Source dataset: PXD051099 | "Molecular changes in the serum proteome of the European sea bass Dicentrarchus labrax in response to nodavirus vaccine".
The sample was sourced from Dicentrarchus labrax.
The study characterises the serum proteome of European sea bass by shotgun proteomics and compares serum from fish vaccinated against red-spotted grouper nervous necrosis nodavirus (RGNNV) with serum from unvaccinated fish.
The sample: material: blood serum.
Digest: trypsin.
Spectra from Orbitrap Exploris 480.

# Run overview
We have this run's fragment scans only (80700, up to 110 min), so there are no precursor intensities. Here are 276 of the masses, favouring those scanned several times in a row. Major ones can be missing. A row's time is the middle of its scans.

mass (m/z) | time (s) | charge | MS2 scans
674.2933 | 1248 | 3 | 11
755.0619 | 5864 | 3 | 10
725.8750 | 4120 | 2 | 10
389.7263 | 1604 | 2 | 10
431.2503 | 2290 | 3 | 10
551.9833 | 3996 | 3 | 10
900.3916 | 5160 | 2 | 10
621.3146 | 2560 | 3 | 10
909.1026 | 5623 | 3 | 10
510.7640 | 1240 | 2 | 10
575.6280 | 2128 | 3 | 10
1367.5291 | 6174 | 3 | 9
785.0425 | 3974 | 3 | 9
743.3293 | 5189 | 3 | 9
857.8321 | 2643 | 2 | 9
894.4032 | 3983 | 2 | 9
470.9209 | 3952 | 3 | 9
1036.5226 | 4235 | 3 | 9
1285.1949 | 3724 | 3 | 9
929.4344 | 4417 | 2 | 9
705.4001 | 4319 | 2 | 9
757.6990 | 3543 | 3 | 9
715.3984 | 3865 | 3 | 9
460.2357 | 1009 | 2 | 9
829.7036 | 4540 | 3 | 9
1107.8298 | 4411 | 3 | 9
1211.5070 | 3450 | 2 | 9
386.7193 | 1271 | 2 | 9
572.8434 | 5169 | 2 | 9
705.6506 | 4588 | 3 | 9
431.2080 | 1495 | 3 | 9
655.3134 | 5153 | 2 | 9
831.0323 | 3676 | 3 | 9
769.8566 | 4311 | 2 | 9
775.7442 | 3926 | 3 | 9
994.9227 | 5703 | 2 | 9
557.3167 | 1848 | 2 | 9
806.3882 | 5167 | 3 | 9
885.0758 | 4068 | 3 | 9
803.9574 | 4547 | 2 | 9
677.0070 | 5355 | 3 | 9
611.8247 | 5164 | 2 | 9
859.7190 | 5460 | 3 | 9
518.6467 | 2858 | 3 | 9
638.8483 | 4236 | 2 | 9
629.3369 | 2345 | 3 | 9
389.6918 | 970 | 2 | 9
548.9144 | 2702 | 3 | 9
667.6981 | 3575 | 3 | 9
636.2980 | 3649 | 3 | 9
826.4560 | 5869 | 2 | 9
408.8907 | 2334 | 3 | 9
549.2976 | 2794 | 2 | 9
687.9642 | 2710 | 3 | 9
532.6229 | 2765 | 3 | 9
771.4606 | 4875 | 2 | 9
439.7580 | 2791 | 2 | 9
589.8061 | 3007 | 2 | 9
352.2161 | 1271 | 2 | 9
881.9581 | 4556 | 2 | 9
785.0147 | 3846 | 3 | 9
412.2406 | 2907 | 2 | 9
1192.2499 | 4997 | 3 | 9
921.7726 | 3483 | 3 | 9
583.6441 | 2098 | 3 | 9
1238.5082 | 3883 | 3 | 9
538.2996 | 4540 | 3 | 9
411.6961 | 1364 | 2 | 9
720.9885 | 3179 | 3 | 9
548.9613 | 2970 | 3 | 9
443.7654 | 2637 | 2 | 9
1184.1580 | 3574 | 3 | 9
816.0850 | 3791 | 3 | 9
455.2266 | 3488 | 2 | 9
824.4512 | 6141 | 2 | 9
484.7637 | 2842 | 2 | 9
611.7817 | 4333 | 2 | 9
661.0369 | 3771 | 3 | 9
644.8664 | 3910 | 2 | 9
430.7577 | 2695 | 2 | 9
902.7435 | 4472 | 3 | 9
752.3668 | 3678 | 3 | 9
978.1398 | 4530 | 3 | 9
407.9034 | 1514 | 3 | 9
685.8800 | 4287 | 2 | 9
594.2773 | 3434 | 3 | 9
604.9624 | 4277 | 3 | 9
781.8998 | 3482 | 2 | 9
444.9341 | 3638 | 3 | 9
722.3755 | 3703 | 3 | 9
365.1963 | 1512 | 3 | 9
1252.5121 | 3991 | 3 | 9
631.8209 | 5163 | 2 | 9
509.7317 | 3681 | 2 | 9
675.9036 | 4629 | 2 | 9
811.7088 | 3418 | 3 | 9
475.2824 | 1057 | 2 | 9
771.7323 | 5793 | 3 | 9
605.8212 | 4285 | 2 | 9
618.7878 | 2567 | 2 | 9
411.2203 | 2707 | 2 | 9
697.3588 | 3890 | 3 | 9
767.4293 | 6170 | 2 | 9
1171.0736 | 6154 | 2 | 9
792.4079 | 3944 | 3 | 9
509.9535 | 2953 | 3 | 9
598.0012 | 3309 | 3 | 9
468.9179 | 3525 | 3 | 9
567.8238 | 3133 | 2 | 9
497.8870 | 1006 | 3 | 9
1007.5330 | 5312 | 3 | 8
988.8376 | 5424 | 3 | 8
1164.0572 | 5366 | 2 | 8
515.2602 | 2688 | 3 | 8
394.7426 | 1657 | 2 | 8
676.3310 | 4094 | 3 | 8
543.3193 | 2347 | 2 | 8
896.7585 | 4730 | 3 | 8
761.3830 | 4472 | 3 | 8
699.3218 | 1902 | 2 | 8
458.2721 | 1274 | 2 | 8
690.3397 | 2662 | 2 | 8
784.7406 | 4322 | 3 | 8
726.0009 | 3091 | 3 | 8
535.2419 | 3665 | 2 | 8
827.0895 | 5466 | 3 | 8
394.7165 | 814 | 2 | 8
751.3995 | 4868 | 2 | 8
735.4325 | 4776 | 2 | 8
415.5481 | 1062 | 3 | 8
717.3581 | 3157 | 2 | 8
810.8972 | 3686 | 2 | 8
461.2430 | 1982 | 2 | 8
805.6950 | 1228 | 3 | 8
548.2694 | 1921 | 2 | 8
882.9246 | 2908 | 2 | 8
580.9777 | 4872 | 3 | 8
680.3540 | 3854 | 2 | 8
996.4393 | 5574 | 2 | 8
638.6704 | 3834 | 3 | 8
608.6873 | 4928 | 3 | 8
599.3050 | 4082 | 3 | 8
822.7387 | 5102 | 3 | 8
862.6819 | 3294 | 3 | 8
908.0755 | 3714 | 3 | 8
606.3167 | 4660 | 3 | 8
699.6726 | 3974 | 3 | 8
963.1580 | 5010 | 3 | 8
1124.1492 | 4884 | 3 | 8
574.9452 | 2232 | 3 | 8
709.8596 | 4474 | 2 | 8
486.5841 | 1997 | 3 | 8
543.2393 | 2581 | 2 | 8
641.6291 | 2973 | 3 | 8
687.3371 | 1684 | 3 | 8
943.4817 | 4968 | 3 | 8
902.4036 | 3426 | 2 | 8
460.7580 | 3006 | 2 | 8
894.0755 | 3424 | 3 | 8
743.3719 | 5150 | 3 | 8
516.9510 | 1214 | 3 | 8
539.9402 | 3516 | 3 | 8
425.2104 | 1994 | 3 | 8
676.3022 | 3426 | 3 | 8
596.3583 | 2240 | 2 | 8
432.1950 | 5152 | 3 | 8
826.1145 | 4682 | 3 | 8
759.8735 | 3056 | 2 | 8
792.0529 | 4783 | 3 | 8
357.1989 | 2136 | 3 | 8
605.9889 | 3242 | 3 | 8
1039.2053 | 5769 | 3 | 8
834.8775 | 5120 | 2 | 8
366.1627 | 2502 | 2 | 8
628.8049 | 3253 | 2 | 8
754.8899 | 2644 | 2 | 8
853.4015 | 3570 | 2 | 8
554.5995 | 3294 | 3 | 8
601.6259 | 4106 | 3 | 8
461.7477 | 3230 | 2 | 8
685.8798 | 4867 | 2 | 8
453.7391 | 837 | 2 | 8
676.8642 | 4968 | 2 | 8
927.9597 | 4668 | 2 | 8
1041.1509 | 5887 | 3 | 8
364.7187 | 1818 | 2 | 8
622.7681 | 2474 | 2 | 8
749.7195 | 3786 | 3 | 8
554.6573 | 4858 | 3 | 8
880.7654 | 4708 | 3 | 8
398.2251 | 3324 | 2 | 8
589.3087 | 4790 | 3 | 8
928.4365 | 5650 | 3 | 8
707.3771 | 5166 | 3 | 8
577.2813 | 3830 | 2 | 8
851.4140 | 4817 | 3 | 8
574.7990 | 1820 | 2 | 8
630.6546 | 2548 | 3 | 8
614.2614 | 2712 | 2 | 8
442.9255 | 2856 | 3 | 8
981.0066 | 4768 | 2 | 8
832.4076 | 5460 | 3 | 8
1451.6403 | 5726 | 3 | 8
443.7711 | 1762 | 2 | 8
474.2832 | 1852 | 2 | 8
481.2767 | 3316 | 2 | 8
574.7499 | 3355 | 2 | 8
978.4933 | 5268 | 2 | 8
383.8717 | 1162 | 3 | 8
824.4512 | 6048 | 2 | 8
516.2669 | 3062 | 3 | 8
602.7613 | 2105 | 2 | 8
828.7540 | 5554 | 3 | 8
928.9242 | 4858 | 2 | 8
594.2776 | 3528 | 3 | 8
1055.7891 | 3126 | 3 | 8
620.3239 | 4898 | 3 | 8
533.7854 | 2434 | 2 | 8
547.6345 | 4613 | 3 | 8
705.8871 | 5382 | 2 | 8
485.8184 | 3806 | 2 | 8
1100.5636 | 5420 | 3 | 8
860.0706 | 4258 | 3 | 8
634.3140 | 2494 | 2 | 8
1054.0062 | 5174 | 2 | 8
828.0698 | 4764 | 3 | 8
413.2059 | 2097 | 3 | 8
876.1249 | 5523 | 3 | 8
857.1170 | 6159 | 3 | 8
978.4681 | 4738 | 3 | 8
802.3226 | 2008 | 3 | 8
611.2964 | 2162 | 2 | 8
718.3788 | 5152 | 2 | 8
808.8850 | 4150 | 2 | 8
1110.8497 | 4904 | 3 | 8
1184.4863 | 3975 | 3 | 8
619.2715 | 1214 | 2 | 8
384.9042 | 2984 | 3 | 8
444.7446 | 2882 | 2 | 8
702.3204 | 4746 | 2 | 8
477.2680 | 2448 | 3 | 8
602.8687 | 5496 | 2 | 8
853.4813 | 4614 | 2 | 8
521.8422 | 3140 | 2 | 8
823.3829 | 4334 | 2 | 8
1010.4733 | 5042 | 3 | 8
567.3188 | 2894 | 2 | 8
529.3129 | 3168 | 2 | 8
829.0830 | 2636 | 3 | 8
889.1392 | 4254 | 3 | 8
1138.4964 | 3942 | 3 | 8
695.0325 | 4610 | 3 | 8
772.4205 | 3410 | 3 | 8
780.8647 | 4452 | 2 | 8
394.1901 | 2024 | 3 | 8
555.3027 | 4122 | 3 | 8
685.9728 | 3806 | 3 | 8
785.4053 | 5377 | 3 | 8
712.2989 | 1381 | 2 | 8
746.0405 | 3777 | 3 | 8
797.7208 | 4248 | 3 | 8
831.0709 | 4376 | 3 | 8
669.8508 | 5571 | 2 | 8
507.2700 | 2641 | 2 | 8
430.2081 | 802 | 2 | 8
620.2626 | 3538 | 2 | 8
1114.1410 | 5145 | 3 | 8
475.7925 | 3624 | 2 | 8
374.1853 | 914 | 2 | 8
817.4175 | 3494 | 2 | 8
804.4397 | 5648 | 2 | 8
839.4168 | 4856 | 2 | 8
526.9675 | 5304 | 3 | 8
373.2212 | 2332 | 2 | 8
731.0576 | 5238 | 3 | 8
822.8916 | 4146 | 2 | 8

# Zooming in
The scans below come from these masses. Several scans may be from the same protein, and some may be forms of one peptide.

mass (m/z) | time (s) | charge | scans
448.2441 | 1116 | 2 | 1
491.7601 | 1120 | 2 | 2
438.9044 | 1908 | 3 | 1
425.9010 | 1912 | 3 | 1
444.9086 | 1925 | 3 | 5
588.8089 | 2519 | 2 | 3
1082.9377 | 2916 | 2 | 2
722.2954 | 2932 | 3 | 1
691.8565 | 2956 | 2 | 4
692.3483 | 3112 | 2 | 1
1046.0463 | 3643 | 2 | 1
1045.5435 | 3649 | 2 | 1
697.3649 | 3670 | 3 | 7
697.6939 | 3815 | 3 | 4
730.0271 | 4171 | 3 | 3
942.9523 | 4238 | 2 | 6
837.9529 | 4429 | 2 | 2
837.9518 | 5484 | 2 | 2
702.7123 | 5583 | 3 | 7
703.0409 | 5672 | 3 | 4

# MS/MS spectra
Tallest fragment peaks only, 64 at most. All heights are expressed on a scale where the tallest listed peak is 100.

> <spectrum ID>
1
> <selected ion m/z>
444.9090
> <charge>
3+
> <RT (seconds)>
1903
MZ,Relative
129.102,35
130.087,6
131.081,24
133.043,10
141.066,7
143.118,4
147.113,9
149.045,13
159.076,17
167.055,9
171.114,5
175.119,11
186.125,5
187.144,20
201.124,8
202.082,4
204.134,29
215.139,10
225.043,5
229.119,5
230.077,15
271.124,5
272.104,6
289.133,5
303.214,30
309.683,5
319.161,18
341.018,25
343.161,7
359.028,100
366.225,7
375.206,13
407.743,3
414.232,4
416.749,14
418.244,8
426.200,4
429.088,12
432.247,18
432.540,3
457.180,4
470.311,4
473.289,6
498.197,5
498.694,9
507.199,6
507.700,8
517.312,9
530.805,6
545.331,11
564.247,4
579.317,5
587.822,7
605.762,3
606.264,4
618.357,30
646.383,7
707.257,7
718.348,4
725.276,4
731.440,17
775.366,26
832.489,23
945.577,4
Top hit: GTNDLTLTVDKR
Probability: 99%
Peak labels: 175.119 y1 +R; 303.214 y2 +K; 418.244 y3 +D; 517.312 y4 +V; 618.357 y5 +T; 309.683 y5^2+; 731.440 y6 +L; 366.225 y6^2+; 832.489 y7 +T; 416.749 y7^2+; 945.577 y8 +L; 473.289 y8^2+; 530.805 y9^2+ +D; 587.822 y10^2+ +N; 159.076 b2 +GT; 407.743 y7-H2O^2+; 579.317 y10-NH3^2+; 141.066 b2-H2O; 131.081 a2; 343.161 internal NDL

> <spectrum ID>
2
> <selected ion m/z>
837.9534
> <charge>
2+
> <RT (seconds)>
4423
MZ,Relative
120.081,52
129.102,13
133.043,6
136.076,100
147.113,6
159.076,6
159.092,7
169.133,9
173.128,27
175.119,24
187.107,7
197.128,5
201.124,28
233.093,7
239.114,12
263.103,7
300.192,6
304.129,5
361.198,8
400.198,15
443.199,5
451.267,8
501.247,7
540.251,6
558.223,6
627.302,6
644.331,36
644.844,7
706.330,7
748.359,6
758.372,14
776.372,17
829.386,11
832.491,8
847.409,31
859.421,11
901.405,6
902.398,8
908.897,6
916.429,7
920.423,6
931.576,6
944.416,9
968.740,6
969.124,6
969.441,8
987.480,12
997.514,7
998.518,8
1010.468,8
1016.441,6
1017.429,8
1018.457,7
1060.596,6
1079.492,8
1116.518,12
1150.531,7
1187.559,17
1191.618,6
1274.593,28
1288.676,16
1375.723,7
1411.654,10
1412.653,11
Top hit: TVVSPMEVTN[+0.9840]GVITVK
Probability: 85%
Peak labels: 147.113 y1 +K; 832.491 y8; 1060.596 y10 +EV; 1191.618 y11 +M; 1288.676 y12 +P; 644.844 y12^2+; 1375.723 y13 +S; 201.124 b2 +TV; 300.192 b3 +V; 1116.518 b11; 129.102 y1-H2O; 173.128 a2

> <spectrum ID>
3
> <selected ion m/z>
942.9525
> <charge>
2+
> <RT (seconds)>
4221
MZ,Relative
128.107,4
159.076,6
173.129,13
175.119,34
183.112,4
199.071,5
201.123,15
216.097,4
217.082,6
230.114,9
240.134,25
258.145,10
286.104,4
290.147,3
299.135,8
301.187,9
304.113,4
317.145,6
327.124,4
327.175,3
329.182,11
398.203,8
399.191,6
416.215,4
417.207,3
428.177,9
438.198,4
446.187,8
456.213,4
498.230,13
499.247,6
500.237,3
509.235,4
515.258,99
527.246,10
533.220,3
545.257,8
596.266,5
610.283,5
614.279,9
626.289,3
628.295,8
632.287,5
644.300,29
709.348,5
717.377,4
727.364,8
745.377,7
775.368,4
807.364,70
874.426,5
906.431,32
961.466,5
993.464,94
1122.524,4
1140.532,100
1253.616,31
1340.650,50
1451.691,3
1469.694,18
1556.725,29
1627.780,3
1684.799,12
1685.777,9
Top hit: VTGASESLFSVYEPQDR
Probability: 99%
Peak labels: 175.119 y1 +R; 290.147 y2 +D; 515.258 y4 +PQ; 644.300 y5 +E; 807.364 y6 +Y; 906.431 y7 +V; 993.464 y8 +S; 1140.532 y9 +F; 1253.616 y10 +L; 1340.650 y11 +S; 1469.694 y12 +E; 1556.725 y13 +S; 201.123 b2 +VT; 258.145 b3 +G; 329.182 b4 +A; 416.215 b5 +S; 545.257 b6 +E; 632.287 b7 +S; 745.377 b8 +L; 498.230 y4-NH3; 626.289 y5-H2O; 1122.524 y9-H2O; 1451.691 y12-H2O; 183.112 b2-H2O; 240.134 b3-H2O; 398.203 b5-H2O; 527.246 b6-H2O; 614.279 b7-H2O; 727.364 b8-H2O; 874.426 b9-H2O; 961.466 b10-H2O; 173.129 a2; 301.187 a4; 717.377 a8; 159.076 internal TG; 199.071 internal SE-H2O; 216.097 internal GAS; 217.082 internal SE; 230.114 internal TGA; 286.104 internal SES-H2O; 304.113 internal SES; 317.145 internal TGAS

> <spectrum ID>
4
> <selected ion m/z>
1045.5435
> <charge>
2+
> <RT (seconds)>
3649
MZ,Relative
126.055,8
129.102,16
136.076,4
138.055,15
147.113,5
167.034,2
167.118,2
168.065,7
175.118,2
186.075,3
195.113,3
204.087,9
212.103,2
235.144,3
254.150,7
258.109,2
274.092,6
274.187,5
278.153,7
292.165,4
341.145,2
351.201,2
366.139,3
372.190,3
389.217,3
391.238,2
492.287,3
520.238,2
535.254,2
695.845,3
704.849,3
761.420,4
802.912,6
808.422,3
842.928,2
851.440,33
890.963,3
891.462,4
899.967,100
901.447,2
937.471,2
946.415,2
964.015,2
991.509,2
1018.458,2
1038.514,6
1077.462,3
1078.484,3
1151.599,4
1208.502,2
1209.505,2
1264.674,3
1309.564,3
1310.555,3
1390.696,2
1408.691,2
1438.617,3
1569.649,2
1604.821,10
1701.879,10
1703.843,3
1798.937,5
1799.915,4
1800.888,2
Top hit: YKPPPNELLTESTQTLMK
Probability: 99%
Peak labels: 147.113 y1 +K; 278.153 y2 +M; 391.238 y3 +L; 492.287 y4 +T; 808.422 y7 +STQ; 937.471 y8 +E; 1038.514 y9 +T; 1151.599 y10 +L; 1264.674 y11 +L; 1604.821 y14 +PNE; 802.912 y14^2+; 1701.879 y15 +P; 851.440 y15^2+; 1798.937 y16 +P; 899.967 y16^2+; 964.015 y17^2+ +K; 292.165 b2 +YK; 389.217 b3 +P; 129.102 y1-H2O; 842.928 y15-NH3^2+; 890.963 y16-H2O^2+; 891.462 y16-NH3^2+; 372.190 b3-NH3; 167.118 internal PP-CO; 195.113 internal PP; 212.103 internal PN; 341.145 internal PNE; 535.254 internal PPPNE; 136.076 Y immonium

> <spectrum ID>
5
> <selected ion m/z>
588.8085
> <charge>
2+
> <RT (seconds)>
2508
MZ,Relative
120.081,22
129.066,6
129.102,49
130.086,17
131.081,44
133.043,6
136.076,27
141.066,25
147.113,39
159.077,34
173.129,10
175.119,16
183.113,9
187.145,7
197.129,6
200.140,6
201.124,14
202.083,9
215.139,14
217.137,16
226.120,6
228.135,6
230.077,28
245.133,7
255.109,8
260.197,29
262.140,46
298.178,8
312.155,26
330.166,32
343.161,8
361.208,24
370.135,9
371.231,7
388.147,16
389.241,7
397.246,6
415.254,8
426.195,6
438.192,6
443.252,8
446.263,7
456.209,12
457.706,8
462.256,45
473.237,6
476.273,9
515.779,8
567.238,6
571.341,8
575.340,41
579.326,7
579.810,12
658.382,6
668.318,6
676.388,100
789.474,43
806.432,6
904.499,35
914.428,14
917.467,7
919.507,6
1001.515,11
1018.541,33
Relative to scan 1, the neutral mass is about 156.10 Da lighter. The peaks in common include that scan's b2. Shifted by that mass: that scan's y2 to 147.113 (y1 here), y3 to 262.140 (y2 here), y4 to 361.208 (y3 here), y5 to 462.256 (y4 here), y6 to 575.340 (y5 here).
Top hit: GTNDLTLTVDK
Probability: 99%
Peak labels: 147.113 y1 +K; 262.140 y2 +D; 361.208 y3 +V; 462.256 y4 +T; 575.340 y5 +L; 676.388 y6 +T; 789.474 y7 +L; 904.499 y8 +D; 1018.541 y9 +N; 159.077 b2 +GT; 388.147 b4 +ND; 129.102 y1-H2O; 130.086 y1-NH3; 658.382 y6-H2O; 1001.515 y9-NH3; 141.066 b2-H2O; 255.109 b3-H2O; 370.135 b4-H2O; 131.081 a2; 579.810 prec-H2O^2+; 173.129 internal TV-CO; 183.113 internal TV-H2O; 187.145 internal LT-CO; 197.129 internal LT-H2O; 201.124 internal TV; 202.083 internal ND-CO; 215.139 internal LT; 230.077 internal ND; 312.155 internal DLT-H2O; 330.166 internal DLT; 343.161 internal NDL; 415.254 internal TLTV; 443.252 internal DLTL

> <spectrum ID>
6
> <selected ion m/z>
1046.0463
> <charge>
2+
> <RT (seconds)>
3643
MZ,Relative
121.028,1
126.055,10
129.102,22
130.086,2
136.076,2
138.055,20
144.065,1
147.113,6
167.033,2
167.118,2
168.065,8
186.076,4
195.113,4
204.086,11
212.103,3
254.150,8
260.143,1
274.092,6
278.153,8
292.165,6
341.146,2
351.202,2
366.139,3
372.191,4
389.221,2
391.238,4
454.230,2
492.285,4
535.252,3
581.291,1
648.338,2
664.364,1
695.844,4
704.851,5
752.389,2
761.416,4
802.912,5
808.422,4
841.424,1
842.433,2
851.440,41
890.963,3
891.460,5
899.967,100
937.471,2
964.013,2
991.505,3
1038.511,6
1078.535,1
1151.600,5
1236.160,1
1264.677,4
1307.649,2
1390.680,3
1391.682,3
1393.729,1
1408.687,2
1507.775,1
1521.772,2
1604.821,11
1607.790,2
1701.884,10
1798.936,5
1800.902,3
Top hit: YKPPPNELLTESTQTLMK isolated at M+1
Probability: 99%
Peak labels: 147.113 y1 +K; 278.153 y2 +M; 391.238 y3 +L; 492.285 y4 +T; 808.422 y7 +STQ; 937.471 y8 +E; 1038.511 y9 +T; 1151.600 y10 +L; 1264.677 y11 +L; 1393.729 y12 +E; 1507.775 y13 +N; 1604.821 y14 +P; 802.912 y14^2+; 1701.884 y15 +P; 851.440 y15^2+; 1798.936 y16 +P; 899.967 y16^2+; 964.013 y17^2+ +K; 292.165 b2 +YK; 389.221 b3 +P; 129.102 y1-H2O; 130.086 y1-NH3; 260.143 y2-H2O; 842.433 y15-H2O^2+; 890.963 y16-H2O^2+; 891.460 y16-NH3^2+; 372.191 b3-NH3; 841.424 b15-H2O^2+; 167.118 internal PP-CO; 195.113 internal PP; 212.103 internal PN; 341.146 internal PNE; 454.230 internal PNEL; 535.252 internal PPPNE; 648.338 internal PPPNEL; 664.364 internal PPNELL; 136.076 Y immonium

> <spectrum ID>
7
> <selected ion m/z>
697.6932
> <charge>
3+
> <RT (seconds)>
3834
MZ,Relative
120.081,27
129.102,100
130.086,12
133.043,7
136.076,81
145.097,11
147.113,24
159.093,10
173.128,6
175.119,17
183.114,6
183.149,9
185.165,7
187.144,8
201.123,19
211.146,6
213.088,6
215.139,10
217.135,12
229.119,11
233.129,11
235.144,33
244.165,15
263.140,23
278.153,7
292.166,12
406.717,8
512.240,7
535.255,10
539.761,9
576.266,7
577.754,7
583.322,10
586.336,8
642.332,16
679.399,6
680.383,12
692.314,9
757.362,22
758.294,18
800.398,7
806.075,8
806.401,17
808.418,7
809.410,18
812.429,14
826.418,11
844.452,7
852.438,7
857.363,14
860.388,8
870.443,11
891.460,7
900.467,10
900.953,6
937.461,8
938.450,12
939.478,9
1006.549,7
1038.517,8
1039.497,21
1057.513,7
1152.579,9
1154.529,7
Against scan 4, the neutral mass is about 0.99 Da heavier. Recurring here: that scan's b2, y1 and y2. Shifted by that mass, divided by the ion's charge: that scan's y7 to 809.410, y8 to 938.450, y9 to 1039.497, y10 to 1152.579, y16^2+ to 900.467.
Top hit: YKPPPNELLTESTQ[+0.9840]TLMK
Probability: 90%
Peak labels: 147.113 y1 +K; 278.153 y2 +M; 809.410 y7; 938.450 y8 +E; 1039.497 y9 +T; 1152.579 y10 +L; 900.467 y16^2+; 292.166 b2 +YK; 583.322 b5 +PPP; 826.418 b7 +NE; 800.398 b14^2+; 129.102 y1-H2O; 130.086 y1-NH3; 891.460 y16-H2O^2+; 535.255 internal PPPNE; 136.076 Y immonium

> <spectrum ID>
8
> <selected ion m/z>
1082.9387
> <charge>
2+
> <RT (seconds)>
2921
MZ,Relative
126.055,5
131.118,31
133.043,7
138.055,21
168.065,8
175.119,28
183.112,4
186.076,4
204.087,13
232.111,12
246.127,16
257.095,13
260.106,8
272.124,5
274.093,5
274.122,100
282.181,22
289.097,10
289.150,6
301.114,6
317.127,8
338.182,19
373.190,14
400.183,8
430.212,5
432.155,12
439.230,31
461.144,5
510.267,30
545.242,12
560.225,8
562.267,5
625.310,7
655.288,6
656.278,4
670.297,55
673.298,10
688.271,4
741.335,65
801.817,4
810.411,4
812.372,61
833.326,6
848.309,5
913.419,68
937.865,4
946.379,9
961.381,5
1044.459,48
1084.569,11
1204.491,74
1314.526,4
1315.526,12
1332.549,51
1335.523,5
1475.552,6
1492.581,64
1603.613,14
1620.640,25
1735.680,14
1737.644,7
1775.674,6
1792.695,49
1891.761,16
Top hit: LC[+57.0215]VGDQC[+57.0215]QC[+57.0215]MTAAC[+57.0215]ATYR
Probability: 99%
Peak labels: 175.119 y1 +R; 338.182 y2 +Y; 439.230 y3 +T; 510.267 y4 +A; 670.297 y5 +C[+57.0215]; 741.335 y6 +A; 812.372 y7 +A; 913.419 y8 +T; 1044.459 y9 +M; 1204.491 y10 +C[+57.0215]; 1332.549 y11 +Q; 1492.581 y12 +C[+57.0215]; 1620.640 y13 +Q; 1735.680 y14 +D; 1792.695 y15 +G; 1891.761 y16 +V; 946.379 y16^2+; 274.122 b2 +LC[+57.0215]; 373.190 b3 +V; 430.212 b4 +G; 545.242 b5 +D; 673.298 b6 +Q; 833.326 b7 +C[+57.0215]; 961.381 b8 +Q; 1315.526 y11-NH3; 1475.552 y12-NH3; 1603.613 y13-NH3; 801.817 y13-H2O^2+; 1775.674 y15-NH3; 937.865 y16-NH3^2+; 655.288 b6-H2O; 656.278 b6-NH3; 246.127 a2; 232.111 internal C[+57.0215]V-CO; 260.106 internal C[+57.0215]V; 272.124 internal VGD; 289.097 internal QC[+57.0215]; 301.114 internal GDQ; 317.127 internal C[+57.0215]VG; 400.183 internal VGDQ; 432.155 internal C[+57.0215]VGD; 461.144 internal GDQC[+57.0215]; 133.043 C(cam) immonium

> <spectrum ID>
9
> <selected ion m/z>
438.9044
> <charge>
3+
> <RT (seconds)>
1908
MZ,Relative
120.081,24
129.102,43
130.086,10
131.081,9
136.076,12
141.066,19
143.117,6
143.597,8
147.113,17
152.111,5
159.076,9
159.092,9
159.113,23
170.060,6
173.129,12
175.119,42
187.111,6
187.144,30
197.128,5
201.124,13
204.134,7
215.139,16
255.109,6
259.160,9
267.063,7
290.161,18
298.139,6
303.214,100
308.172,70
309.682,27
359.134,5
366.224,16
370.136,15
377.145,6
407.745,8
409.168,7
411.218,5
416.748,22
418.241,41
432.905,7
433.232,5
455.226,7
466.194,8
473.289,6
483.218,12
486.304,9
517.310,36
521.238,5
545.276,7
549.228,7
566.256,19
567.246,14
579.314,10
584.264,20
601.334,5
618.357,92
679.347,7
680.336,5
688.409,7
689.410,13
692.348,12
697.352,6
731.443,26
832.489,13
Compared with scan 1, this peptide measures about 18.01 Da lighter. Shared peaks include that scan's y4, y5, y5^2+, y6, y6^2+, y7, y7^2+ and y8^2+.
Top hit: GTND[-18.0106]LTLTVDKR
Probability: 65%
Other candidates: GT[-18.0106]NDLTLTVDKR, 20%
These differ only in where the modification sits.
Peak labels, assuming the first: 175.119 y1 +R; 303.214 y2 +K; 152.111 y2^2+; 418.241 y3 +D; 517.310 y4 +V; 259.160 y4^2+; 618.357 y5 +T; 309.682 y5^2+; 731.443 y6 +L; 366.224 y6^2+; 832.489 y7 +T; 416.748 y7^2+; 473.289 y8^2+ +L; 159.076 b2 +GT; 370.136 b4 +ND[-18.0106]; 483.218 b5 +L; 584.264 b6 +T; 697.352 b7 +L; 143.597 y2-NH3^2+; 601.334 y5-NH3; 407.745 y7-H2O^2+; 141.066 b2-H2O; 255.109 b3-H2O; 466.194 b5-NH3; 566.256 b6-H2O; 567.246 b6-NH3; 679.347 b7-H2O; 131.081 a2; 455.226 a5; 432.905 prec-H2O^3+; 433.232 prec-NH3^3+; 173.129 internal TV-CO; 187.144 internal LT-CO; 197.128 internal LT-H2O; 201.124 internal TV; 215.139 internal LT

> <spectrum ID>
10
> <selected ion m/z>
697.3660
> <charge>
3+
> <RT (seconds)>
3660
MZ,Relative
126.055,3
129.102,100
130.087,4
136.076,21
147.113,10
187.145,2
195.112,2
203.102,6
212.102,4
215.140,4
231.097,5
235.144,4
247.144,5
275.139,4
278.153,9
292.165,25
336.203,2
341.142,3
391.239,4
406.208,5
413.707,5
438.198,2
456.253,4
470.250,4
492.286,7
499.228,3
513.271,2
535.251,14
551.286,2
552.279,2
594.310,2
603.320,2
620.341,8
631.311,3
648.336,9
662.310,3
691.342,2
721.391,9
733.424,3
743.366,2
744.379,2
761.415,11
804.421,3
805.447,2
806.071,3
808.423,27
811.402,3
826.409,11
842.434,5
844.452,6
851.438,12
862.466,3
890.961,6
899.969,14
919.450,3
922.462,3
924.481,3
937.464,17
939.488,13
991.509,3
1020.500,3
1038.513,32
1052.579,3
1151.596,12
Same neutral mass as scan 4, in a different charge state and at about the same time. Shared peaks include scan 4's y3, y4, y7, y8, y9, y10, y15^2+ and y16^2+.
Top hit: YKPPPNELLTESTQTLMK
Probability: 99%
Peak labels: 147.113 y1 +K; 278.153 y2 +M; 391.239 y3 +L; 492.286 y4 +T; 620.341 y5 +Q; 721.391 y6 +T; 808.423 y7 +S; 937.464 y8 +E; 1038.513 y9 +T; 1151.596 y10 +L; 851.438 y15^2+; 899.969 y16^2+ +P; 292.165 b2 +YK; 195.112 b3^2+ +P; 826.409 b7; 413.707 b7^2+; 939.488 b8 +L; 470.250 b8^2+; 1052.579 b9 +L; 129.102 y1-H2O; 130.087 y1-NH3; 603.320 y5-NH3; 919.450 y8-H2O; 1020.500 y9-H2O; 842.434 y15-H2O^2+; 890.961 y16-H2O^2+; 275.139 b2-NH3; 922.462 b8-NH3; 187.145 internal LT-CO; 203.102 internal TE-CO; 212.102 internal PN; 215.140 internal LT; 231.097 internal TE; 341.142 internal PNE; 406.208 internal PPPN; 438.198 internal PPNE; 535.251 internal PPPNE; 648.336 internal PPPNEL; 136.076 Y immonium

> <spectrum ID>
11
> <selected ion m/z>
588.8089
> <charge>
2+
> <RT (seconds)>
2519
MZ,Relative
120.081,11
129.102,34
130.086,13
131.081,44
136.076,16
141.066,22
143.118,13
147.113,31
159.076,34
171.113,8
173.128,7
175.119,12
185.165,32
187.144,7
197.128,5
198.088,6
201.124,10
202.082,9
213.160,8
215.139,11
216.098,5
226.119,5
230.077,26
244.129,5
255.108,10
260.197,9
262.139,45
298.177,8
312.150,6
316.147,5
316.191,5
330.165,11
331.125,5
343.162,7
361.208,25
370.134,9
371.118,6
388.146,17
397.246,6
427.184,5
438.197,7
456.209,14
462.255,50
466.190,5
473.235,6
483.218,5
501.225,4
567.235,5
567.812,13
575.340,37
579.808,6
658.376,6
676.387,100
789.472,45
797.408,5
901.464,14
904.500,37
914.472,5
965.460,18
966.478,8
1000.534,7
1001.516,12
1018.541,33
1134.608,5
Same precursor as scan 5 and at about the same time. Shared peaks include that scan's y2, y3, y4, y5, y6, y7, y8 and y9.
Top hit: GTNDLTLTVDK
Probability: 99%
Peak labels: 147.113 y1 +K; 262.139 y2 +D; 361.208 y3 +V; 462.255 y4 +T; 575.340 y5 +L; 676.387 y6 +T; 789.472 y7 +L; 904.500 y8 +D; 1018.541 y9 +N; 159.076 b2 +GT; 388.146 b4 +ND; 501.225 b5 +L; 129.102 y1-H2O; 130.086 y1-NH3; 244.129 y2-H2O; 658.376 y6-H2O; 1000.534 y9-H2O; 1001.516 y9-NH3; 141.066 b2-H2O; 255.108 b3-H2O; 370.134 b4-H2O; 371.118 b4-NH3; 483.218 b5-H2O; 131.081 a2; 473.235 a5; 579.808 prec-H2O^2+; 173.128 internal TV-CO; 187.144 internal LT-CO; 197.128 internal LT-H2O; 198.088 internal TN-H2O; 201.124 internal TV; 202.082 internal ND-CO; 215.139 internal LT; 216.098 internal TN; 230.077 internal ND; 330.165 internal DLT; 331.125 internal TND; 343.162 internal NDL

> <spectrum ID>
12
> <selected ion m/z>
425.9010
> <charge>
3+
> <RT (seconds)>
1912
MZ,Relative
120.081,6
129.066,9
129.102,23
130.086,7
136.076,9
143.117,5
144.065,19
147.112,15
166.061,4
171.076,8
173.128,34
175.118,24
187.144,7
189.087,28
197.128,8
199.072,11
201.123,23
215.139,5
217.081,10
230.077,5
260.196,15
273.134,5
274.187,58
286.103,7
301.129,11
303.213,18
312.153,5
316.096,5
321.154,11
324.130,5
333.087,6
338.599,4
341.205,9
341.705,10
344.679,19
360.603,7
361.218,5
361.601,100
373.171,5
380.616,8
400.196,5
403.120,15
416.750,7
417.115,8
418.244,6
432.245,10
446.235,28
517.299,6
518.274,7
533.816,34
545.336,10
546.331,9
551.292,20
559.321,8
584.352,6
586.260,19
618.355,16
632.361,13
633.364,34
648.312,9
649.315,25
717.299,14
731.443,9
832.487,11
Against scan 1, the neutral mass is about 57.02 Da lighter. The peaks in common include scan 1's y1, y2, y3, y5, y6, y7 and y7^2+.
Top hit: TNDLTLTVDKR
Probability: 90%
Peak labels: 175.118 y1 +R; 303.213 y2 +K; 418.244 y3 +D; 618.355 y5 +TV; 731.443 y6 +L; 832.487 y7 +T; 416.750 y7^2+; 551.292 b10^2+; 199.072 b2-NH3

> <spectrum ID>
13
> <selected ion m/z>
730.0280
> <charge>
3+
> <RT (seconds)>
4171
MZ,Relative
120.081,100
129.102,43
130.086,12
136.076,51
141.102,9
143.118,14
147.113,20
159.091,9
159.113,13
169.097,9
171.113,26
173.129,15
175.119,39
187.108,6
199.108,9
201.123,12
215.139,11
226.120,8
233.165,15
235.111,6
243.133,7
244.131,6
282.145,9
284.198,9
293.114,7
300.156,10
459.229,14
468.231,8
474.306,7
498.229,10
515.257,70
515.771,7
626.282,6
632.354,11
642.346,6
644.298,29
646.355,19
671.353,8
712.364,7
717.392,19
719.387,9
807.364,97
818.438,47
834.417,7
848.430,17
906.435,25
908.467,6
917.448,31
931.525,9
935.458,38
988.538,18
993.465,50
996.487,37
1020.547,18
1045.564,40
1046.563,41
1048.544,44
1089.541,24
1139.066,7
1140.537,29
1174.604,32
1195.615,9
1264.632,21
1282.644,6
Against scan 3, the neutral mass is about 303.17 Da heavier. Shared peaks include that scan's y1, y4, y5, y6, y7, y8 and y9. Shifted by that mass: scan 3's b4 to 632.354 (b6 here), b5 to 719.387 (b7 here), b6 to 848.430 (b8 here), b7 to 935.458 (b9 here), b8 to 1048.544 (b10 here).
Top hit: FRVTGASESLFSVYEPQDR
Probability: 99%
Peak labels: 175.119 y1 +R; 515.257 y4 +PQD; 644.298 y5 +E; 807.364 y6 +Y; 906.435 y7 +V; 993.465 y8 +S; 1140.537 y9 +F; 632.354 b6; 719.387 b7 +S; 848.430 b8 +E; 935.458 b9 +S; 468.231 b9^2+; 1048.544 b10 +L; 1195.615 b11 +F; 1282.644 b12 +S; 498.229 y4-NH3; 626.282 y5-H2O; 917.448 b9-H2O; 459.229 b9-H2O^2+; 515.771 b10-H2O^2+; 1264.632 b12-H2O; 1020.547 a10; 159.113 internal SV-CO; 169.097 internal SV-H2O; 173.129 internal VT-CO; 187.108 internal SV; 201.123 internal VT; 226.120 internal PQ; 293.114 internal YE; 120.081 F immonium; 136.076 Y immonium
Probably co-isolated: LGIEGGITAGDVTVR, charge 2, m/z 729.40; its peaks: 171.113 b2; 284.198 b3; 474.306 y4; 646.355 y6; 717.392 y7; 818.438 y8; 931.525 y9; 988.538 y10; 1045.564 y11; 1174.604 y12

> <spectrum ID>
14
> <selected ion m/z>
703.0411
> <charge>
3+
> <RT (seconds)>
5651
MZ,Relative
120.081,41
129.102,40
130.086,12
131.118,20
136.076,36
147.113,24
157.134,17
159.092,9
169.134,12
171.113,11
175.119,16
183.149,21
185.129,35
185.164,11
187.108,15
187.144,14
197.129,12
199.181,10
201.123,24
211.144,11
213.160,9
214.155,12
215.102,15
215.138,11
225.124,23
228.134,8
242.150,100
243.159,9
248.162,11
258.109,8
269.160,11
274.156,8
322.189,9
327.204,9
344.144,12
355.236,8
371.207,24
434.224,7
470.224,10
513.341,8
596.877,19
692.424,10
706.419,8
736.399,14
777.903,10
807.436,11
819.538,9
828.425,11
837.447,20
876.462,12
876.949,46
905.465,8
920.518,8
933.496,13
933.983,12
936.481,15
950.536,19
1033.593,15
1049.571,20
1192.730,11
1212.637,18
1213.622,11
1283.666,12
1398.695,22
Top hit: IQLPTGVDAYLEDLKQ[+0.9840]FR
Probability: 98%
Peak labels: 175.119 y1 +R; 322.189 y2 +F; 692.424 y5 +LKQ[+0.9840]; 807.436 y6 +D; 936.481 y7 +E; 1049.571 y8 +L; 1212.637 y9 +Y; 1283.666 y10 +A; 1398.695 y11 +D; 777.903 y13^2+ +GV; 828.425 y14^2+ +T; 876.949 y15^2+ +P; 933.496 y16^2+ +L; 242.150 b2 +IQ; 355.236 b3 +L; 225.124 b2-NH3; 214.155 a2; 470.224 internal PTGVD; 120.081 F immonium; 136.076 Y immonium

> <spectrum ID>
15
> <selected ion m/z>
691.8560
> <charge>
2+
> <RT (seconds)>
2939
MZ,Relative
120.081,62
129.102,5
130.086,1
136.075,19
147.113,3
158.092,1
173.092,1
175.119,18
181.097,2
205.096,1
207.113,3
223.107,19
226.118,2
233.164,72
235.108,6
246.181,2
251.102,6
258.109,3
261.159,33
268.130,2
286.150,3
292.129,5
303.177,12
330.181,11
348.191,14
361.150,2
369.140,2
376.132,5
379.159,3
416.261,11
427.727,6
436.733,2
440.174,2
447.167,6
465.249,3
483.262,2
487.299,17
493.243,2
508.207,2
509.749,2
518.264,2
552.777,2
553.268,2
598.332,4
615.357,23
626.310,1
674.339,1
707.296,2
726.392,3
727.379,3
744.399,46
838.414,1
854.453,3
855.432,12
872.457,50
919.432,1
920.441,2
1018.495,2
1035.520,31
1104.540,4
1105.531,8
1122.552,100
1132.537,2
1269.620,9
Top hit: LFSYQEQALQR
Probability: 99%
Peak labels: 175.119 y1 +R; 303.177 y2 +Q; 416.261 y3 +L; 487.299 y4 +A; 615.357 y5 +Q; 744.399 y6 +E; 872.457 y7 +Q; 436.733 y7^2+; 1035.520 y8 +Y; 518.264 y8^2+; 1122.552 y9 +S; 1269.620 y10 +F; 261.159 b2 +LF; 348.191 b3 +S; 158.092 y1-NH3; 286.150 y2-NH3; 598.332 y5-NH3; 726.392 y6-H2O; 727.379 y6-NH3; 854.453 y7-H2O; 855.432 y7-NH3; 427.727 y7-H2O^2+; 1018.495 y8-NH3; 509.749 y8-NH3^2+; 1104.540 y9-H2O; 1105.531 y9-NH3; 552.777 y9-H2O^2+; 553.268 y9-NH3^2+; 626.310 y10-H2O^2+; 330.181 b3-H2O; 493.243 b4-H2O; 233.164 a2; 207.113 internal FS-CO; 223.107 internal SY-CO; 235.108 internal FS; 251.102 internal SY; 258.109 internal QE; 292.129 internal YQ; 361.150 internal SYQ-H2O; 379.159 internal SYQ; 508.207 internal SYQE; 120.081 F immonium; 136.075 Y immonium

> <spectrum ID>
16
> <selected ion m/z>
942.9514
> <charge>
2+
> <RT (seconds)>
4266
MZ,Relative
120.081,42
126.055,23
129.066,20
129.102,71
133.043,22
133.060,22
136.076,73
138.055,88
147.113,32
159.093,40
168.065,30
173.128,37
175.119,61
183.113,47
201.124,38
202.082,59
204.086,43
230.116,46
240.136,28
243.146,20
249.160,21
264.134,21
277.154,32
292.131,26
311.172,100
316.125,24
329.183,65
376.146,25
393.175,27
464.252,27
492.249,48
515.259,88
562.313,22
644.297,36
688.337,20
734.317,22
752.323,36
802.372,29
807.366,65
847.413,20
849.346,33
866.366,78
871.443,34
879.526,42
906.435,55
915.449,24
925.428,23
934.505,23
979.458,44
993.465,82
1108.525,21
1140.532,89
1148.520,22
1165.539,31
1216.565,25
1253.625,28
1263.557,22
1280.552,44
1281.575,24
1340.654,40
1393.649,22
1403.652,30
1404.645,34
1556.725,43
Same precursor as scan 3. Shared peaks include scan 3's y5, y6, y7, y8, y9, y10, y11 and y13.
Top hit: VTGASESLFSVYEPQDR
Probability: 99%
Peak labels: 175.119 y1 +R; 515.259 y4 +PQD; 644.297 y5 +E; 807.366 y6 +Y; 906.435 y7 +V; 993.465 y8 +S; 1140.532 y9 +F; 1253.625 y10 +L; 1340.654 y11 +S; 1556.725 y13 +SE; 201.124 b2 +VT; 329.183 b4 +GA; 183.113 b2-H2O; 240.136 b3-H2O; 311.172 b4-H2O; 173.128 a2; 129.066 internal GA; 230.116 internal TGA; 120.081 F immonium; 136.076 Y immonium
Probably co-isolated: VTQYLDWINKTM[+15.9949]QDN, charge 2, m/z 942.94; its peaks: 133.060 y1; 376.146 y3; 492.249 b4; 752.323 y6; 866.366 y7; 979.458 y8; 1165.539 y9; 1280.552 y10; 1393.649 y11

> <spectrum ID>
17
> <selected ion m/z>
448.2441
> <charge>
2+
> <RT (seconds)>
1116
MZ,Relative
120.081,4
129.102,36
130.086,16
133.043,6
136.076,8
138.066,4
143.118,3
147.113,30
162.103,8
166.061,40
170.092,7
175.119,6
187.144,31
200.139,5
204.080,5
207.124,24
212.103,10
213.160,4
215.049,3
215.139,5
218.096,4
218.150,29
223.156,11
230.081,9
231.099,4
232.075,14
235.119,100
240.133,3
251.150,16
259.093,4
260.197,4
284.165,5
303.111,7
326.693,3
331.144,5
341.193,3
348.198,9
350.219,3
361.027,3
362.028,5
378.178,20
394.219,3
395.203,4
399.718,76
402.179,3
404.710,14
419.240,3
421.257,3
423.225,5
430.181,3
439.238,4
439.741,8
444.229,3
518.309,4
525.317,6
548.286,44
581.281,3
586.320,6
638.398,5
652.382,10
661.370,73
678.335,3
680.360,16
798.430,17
Top hit: PHLVAC[+57.0215]AK
Probability: 98%
Peak labels: 147.113 y1 +K; 218.150 y2 +A; 378.178 y3 +C[+57.0215]; 548.286 y5 +VA; 661.370 y6 +L; 798.430 y7 +H; 399.718 y7^2+; 235.119 b2 +PH; 518.309 b5 +LVA; 678.335 b6 +C[+57.0215]; 129.102 y1-H2O; 130.086 y1-NH3; 200.139 y2-H2O; 207.124 a2; 439.238 prec-H2O^2+; 204.080 internal AC[+57.0215]-CO; 213.160 internal LV; 223.156 internal HL-CO; 232.075 internal AC[+57.0215]; 251.150 internal HL; 303.111 internal AC[+57.0215]A; 331.144 internal VAC[+57.0215]; 350.219 internal HLV; 402.179 internal VAC[+57.0215]A; 421.257 internal HLVA; 444.229 internal LVAC[+57.0215]; 133.043 C(cam) immonium

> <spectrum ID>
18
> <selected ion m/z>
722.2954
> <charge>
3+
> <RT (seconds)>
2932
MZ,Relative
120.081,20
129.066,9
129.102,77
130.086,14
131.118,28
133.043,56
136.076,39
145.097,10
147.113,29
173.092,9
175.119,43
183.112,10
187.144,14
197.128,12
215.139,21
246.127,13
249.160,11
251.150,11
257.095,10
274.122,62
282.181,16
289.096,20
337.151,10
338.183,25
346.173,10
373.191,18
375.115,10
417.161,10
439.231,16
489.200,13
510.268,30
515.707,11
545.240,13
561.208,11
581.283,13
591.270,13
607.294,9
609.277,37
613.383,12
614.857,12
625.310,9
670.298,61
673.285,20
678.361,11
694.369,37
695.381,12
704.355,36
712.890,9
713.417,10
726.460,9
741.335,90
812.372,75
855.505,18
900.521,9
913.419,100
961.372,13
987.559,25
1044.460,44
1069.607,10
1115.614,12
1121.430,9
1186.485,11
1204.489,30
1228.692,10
The same neutral mass as scan 8, at another charge and at about the same time. The peaks in common include that scan's y3, y4, y5, y6, y7, y8, y9 and y10.
Top hit: LC[+57.0215]VGDQC[+57.0215]QC[+57.0215]MTAAC[+57.0215]ATYR
Probability: 99%
Peak labels: 175.119 y1 +R; 338.183 y2 +Y; 439.231 y3 +T; 510.268 y4 +A; 670.298 y5 +C[+57.0215]; 741.335 y6 +A; 812.372 y7 +A; 913.419 y8 +T; 1044.460 y9 +M; 1204.489 y10 +C[+57.0215]; 274.122 b2 +LC[+57.0215]; 373.191 b3 +V; 545.240 b5 +GD; 1186.485 y10-H2O; 246.127 a2; 145.097 internal TA-CO; 173.092 internal TA; 289.096 internal QC[+57.0215]; 133.043 C(cam) immonium; 136.076 Y immonium

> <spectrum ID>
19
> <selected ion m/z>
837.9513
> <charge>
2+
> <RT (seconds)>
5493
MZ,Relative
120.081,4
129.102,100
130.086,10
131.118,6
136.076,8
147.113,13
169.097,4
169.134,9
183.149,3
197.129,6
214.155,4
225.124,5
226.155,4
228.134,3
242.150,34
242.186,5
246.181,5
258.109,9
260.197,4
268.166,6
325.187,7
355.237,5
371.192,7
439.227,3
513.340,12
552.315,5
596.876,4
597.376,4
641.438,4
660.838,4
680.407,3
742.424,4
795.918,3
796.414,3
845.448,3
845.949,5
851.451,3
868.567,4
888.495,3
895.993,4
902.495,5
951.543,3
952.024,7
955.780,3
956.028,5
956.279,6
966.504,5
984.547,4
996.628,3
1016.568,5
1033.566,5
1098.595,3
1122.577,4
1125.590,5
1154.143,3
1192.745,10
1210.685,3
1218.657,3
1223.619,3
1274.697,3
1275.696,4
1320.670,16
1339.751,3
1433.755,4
Compared with scan 14, the neutral mass is about 432.21 Da lighter. Shared peaks include that scan's b2 and b3. Moved by the same mass, divided by the ion's charge: scan 14's y10 to 851.451 (y7 here), y15^2+ to 660.838 (y12^2+ here).
Top hit: IQLPTGVDAYLEDLK
Probability: 99%
Peak labels: 147.113 y1 +K; 260.197 y2 +L; 851.451 y7; 1122.577 y10 +GVD; 1223.619 y11 +T; 1320.670 y12 +P; 660.838 y12^2+; 1433.755 y13 +L; 242.150 b2 +IQ; 355.237 b3 +L; 129.102 y1-H2O; 130.086 y1-NH3; 242.186 y2-H2O; 225.124 b2-NH3; 214.155 a2; 136.076 Y immonium

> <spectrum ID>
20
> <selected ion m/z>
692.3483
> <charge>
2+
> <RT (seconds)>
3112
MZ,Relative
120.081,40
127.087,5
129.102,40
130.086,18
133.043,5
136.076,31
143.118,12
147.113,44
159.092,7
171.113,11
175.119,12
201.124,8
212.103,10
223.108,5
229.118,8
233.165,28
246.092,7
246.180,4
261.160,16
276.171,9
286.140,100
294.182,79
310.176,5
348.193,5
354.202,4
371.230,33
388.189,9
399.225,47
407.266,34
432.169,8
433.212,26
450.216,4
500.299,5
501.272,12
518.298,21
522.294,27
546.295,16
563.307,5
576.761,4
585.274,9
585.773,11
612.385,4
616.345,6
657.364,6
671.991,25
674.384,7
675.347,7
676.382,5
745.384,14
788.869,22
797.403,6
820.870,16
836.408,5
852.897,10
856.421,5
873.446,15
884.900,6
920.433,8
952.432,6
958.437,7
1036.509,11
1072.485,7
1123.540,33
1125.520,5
Compared with scan 15, this peptide measures about 0.98 Da heavier. Shared peaks include scan 15's b2, b3 and y1. Shifted by that mass: that scan's y5 to 616.345, y6 to 745.384, y7 to 873.446, y8 to 1036.509, y9 to 1123.540.
Top hit: LFSYQEQALQ[+0.9840]R
Probability: 55%
Other candidates: LFSYQEQ[+0.9840]ALQR, 35%
These differ only in where the modification sits.
Peak labels, assuming the first: 175.119 y1 +R; 616.345 y5; 745.384 y6 +E; 873.446 y7 +Q; 1036.509 y8 +Y; 1123.540 y9 +S; 261.160 b2 +LF; 348.193 b3 +S; 856.421 y7-NH3; 233.165 a2; 120.081 F immonium; 136.076 Y immonium

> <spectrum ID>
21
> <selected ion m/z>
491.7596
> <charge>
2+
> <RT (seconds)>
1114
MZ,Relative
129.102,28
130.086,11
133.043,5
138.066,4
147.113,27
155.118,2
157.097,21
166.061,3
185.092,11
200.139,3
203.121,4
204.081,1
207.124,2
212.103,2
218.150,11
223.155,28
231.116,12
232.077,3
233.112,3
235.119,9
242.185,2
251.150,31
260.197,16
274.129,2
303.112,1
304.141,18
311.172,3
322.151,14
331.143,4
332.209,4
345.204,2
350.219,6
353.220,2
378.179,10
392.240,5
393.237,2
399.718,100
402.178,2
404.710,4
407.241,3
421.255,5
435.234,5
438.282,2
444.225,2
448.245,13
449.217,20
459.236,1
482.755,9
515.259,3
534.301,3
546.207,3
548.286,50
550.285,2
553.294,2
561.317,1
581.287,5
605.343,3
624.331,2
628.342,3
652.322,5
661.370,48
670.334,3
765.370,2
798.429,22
Relative to scan 17, this peptide measures about 87.03 Da heavier. Shared peaks include that scan's y1, y2, y3, y5, y6, y7 and y7^2+. Shifted by that mass: scan 17's b2 to 322.151 (b3 here), b5 to 605.343 (b6 here), b6 to 765.370 (b7 here).
Top hit: SPHLVAC[+57.0215]AK
Probability: 99%
Peak labels: 147.113 y1 +K; 218.150 y2 +A; 378.179 y3 +C[+57.0215]; 449.217 y4 +A; 548.286 y5 +V; 661.370 y6 +L; 798.429 y7 +H; 399.718 y7^2+; 448.245 y8^2+ +P; 185.092 b2 +SP; 322.151 b3 +H; 435.234 b4 +L; 534.301 b5 +V; 605.343 b6 +A; 765.370 b7 +C[+57.0215]; 129.102 y1-H2O; 130.086 y1-NH3; 200.139 y2-H2O; 304.141 b3-H2O; 157.097 a2; 407.241 a4; 482.755 prec-H2O^2+; 204.081 internal AC[+57.0215]-CO; 207.124 internal PH-CO; 223.155 internal HL-CO; 232.077 internal AC[+57.0215]; 235.119 internal PH; 251.150 internal HL; 303.112 internal AC[+57.0215]A; 331.143 internal VAC[+57.0215]; 350.219 internal HLV; 402.178 internal VAC[+57.0215]A; 421.255 internal HLVA; 444.225 internal LVAC[+57.0215]; 133.043 C(cam) immonium

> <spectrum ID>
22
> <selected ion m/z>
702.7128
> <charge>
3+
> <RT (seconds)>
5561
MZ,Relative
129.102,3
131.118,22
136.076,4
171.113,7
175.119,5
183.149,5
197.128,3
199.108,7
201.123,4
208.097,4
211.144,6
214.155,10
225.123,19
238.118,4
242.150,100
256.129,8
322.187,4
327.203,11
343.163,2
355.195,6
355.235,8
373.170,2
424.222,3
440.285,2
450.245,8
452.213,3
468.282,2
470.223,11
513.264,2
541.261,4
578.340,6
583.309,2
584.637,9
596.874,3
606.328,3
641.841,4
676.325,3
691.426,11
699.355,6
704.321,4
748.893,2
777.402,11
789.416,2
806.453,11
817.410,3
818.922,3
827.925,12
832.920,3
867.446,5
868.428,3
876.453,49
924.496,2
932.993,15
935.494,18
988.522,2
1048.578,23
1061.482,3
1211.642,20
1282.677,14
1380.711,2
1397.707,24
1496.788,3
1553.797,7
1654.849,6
Relative to scan 14, the neutral mass is about 0.98 Da lighter. The peaks in common include that scan's b2, b3, y1 and y2. Moved by the same mass: scan 14's y5 to 691.426, y6 to 806.453, y7 to 935.494, y8 to 1048.578, y9 to 1211.642.
Top hit: IQLPTGVDAYLEDLKQFR
Probability: 99%
Peak labels: 175.119 y1 +R; 322.187 y2 +F; 450.245 y3 +Q; 578.340 y4 +K; 691.426 y5 +L; 806.453 y6 +D; 935.494 y7 +E; 1048.578 y8 +L; 1211.642 y9 +Y; 606.328 y9^2+; 1282.677 y10 +A; 641.841 y10^2+; 1397.707 y11 +D; 699.355 y11^2+; 748.893 y12^2+ +V; 1553.797 y13 +G; 777.402 y13^2+; 1654.849 y14 +T; 827.925 y14^2+; 876.453 y15^2+ +P; 584.637 y15^3+; 932.993 y16^2+ +L; 242.150 b2 +IQ; 355.235 b3 +L; 818.922 y14-H2O^2+; 867.446 y15-H2O^2+; 225.123 b2-NH3; 214.155 a2; 171.113 internal PT-CO; 183.149 internal LP-CO; 199.108 internal PT; 211.144 internal LP; 238.118 internal PTG-H2O; 256.129 internal PTG; 343.163 internal GVDA; 355.195 internal PTGV; 373.170 internal TGVD; 470.223 internal PTGVD; 541.261 internal PTGVDA; 136.076 Y immonium

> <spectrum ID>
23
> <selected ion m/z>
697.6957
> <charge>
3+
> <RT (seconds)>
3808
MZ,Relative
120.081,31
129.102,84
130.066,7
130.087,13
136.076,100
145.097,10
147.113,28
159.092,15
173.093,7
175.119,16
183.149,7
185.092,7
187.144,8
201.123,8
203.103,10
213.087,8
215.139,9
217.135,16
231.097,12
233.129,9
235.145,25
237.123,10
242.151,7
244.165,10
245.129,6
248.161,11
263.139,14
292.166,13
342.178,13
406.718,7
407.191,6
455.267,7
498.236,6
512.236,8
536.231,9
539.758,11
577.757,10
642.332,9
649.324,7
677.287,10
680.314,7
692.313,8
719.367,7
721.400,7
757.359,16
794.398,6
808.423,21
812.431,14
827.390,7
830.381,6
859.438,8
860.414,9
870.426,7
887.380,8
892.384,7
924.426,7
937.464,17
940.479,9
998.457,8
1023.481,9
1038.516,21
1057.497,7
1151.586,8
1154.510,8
Compared with scan 10, this peptide measures about 0.99 Da heavier. The peaks in common include that scan's b2, y1, y6, y7, y8, y9 and y10. Moved by the same mass: that scan's b7 to 827.390, b8 to 940.479.
Top hit: YKPPPN[+0.9840]ELLTESTQTLMK
Probability: 85%
Peak labels: 147.113 y1 +K; 721.400 y6; 808.423 y7 +S; 937.464 y8 +E; 1038.516 y9 +T; 1151.586 y10 +L; 292.166 b2 +YK; 827.390 b7; 940.479 b8 +L; 642.332 b11^2+ +LTE; 129.102 y1-H2O; 130.087 y1-NH3; 794.398 y14-H2O^2+; 407.191 internal PPPN[+0.9840]; 649.324 internal PPPN[+0.9840]EL; 136.076 Y immonium

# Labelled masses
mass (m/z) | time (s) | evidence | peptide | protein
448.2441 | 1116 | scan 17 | PHLVAC[+57.0215]AK | Complement component 5 (A0A8P4K0Z8)
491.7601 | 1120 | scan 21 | SPHLVAC[+57.0215]AK | Complement component 5 (A0A8P4K0Z8)
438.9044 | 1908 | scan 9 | GTND[-18.0106]LTLTVDKR (site uncertain) | Complement component 5 (A0A8P4K0Z8)
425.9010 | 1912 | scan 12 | TNDLTLTVDKR | Complement component 5 (A0A8P4K0Z8)
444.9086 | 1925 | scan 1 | GTNDLTLTVDKR | Complement component 5 (A0A8P4K0Z8)
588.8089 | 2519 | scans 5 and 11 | GTNDLTLTVDK | Complement component 5 (A0A8P4K0Z8)
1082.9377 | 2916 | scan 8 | LC[+57.0215]VGDQC[+57.0215]QC[+57.0215]MTAAC[+57.0215]ATYR | Complement component 5 (A0A8P4K0Z8)
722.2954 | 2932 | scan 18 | LC[+57.0215]VGDQC[+57.0215]QC[+57.0215]MTAAC[+57.0215]ATYR | Complement component 5 (A0A8P4K0Z8)
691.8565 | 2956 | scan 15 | LFSYQEQALQR | Complement component 5 (A0A8P4K0Z8)
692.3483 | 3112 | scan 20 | LFSYQEQALQ[+0.9840]R (site uncertain) | Complement component 5 (A0A8P4K0Z8)
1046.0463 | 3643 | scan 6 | YKPPPNELLTESTQTLMK isolated at M+1 | Complement component 5 (A0A8P4K0Z8)
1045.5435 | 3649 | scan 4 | YKPPPNELLTESTQTLMK | Complement component 5 (A0A8P4K0Z8)
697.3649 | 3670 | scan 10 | YKPPPNELLTESTQTLMK | Complement component 5 (A0A8P4K0Z8)
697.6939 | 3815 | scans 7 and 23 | YKPPPNELLTESTQ[+0.9840]TLMK | Complement component 5 (A0A8P4K0Z8)
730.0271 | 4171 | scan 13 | FRVTGASESLFSVYEPQDR | Complement component 5 (A0A8P4K0Z8)
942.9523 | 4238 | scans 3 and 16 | VTGASESLFSVYEPQDR | Complement component 5 (A0A8P4K0Z8)
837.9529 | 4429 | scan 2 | TVVSPMEVTN[+0.9840]GVITVK | Complement component 5 (A0A8P4K0Z8)
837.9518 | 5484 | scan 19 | IQLPTGVDAYLEDLK | Complement component 5 (A0A8P4K0Z8)
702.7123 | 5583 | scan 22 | IQLPTGVDAYLEDLKQFR | Complement component 5 (A0A8P4K0Z8)
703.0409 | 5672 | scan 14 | IQLPTGVDAYLEDLKQ[+0.9840]FR | Complement component 5 (A0A8P4K0Z8)

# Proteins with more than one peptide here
- Scans 1, 2, 3, 4, 5, 6, 7, 8, 9, 10, 11, 12, 13, 14, 15, 16, 17, 18, 19, 20, 21, 22 and 23: 13 peptides of Complement component 5 (A0A8P4K0Z8). These scans cover residues 1387-1402, 1446-1490, 1530-1548 and 1555-1595 of its 1730 residues.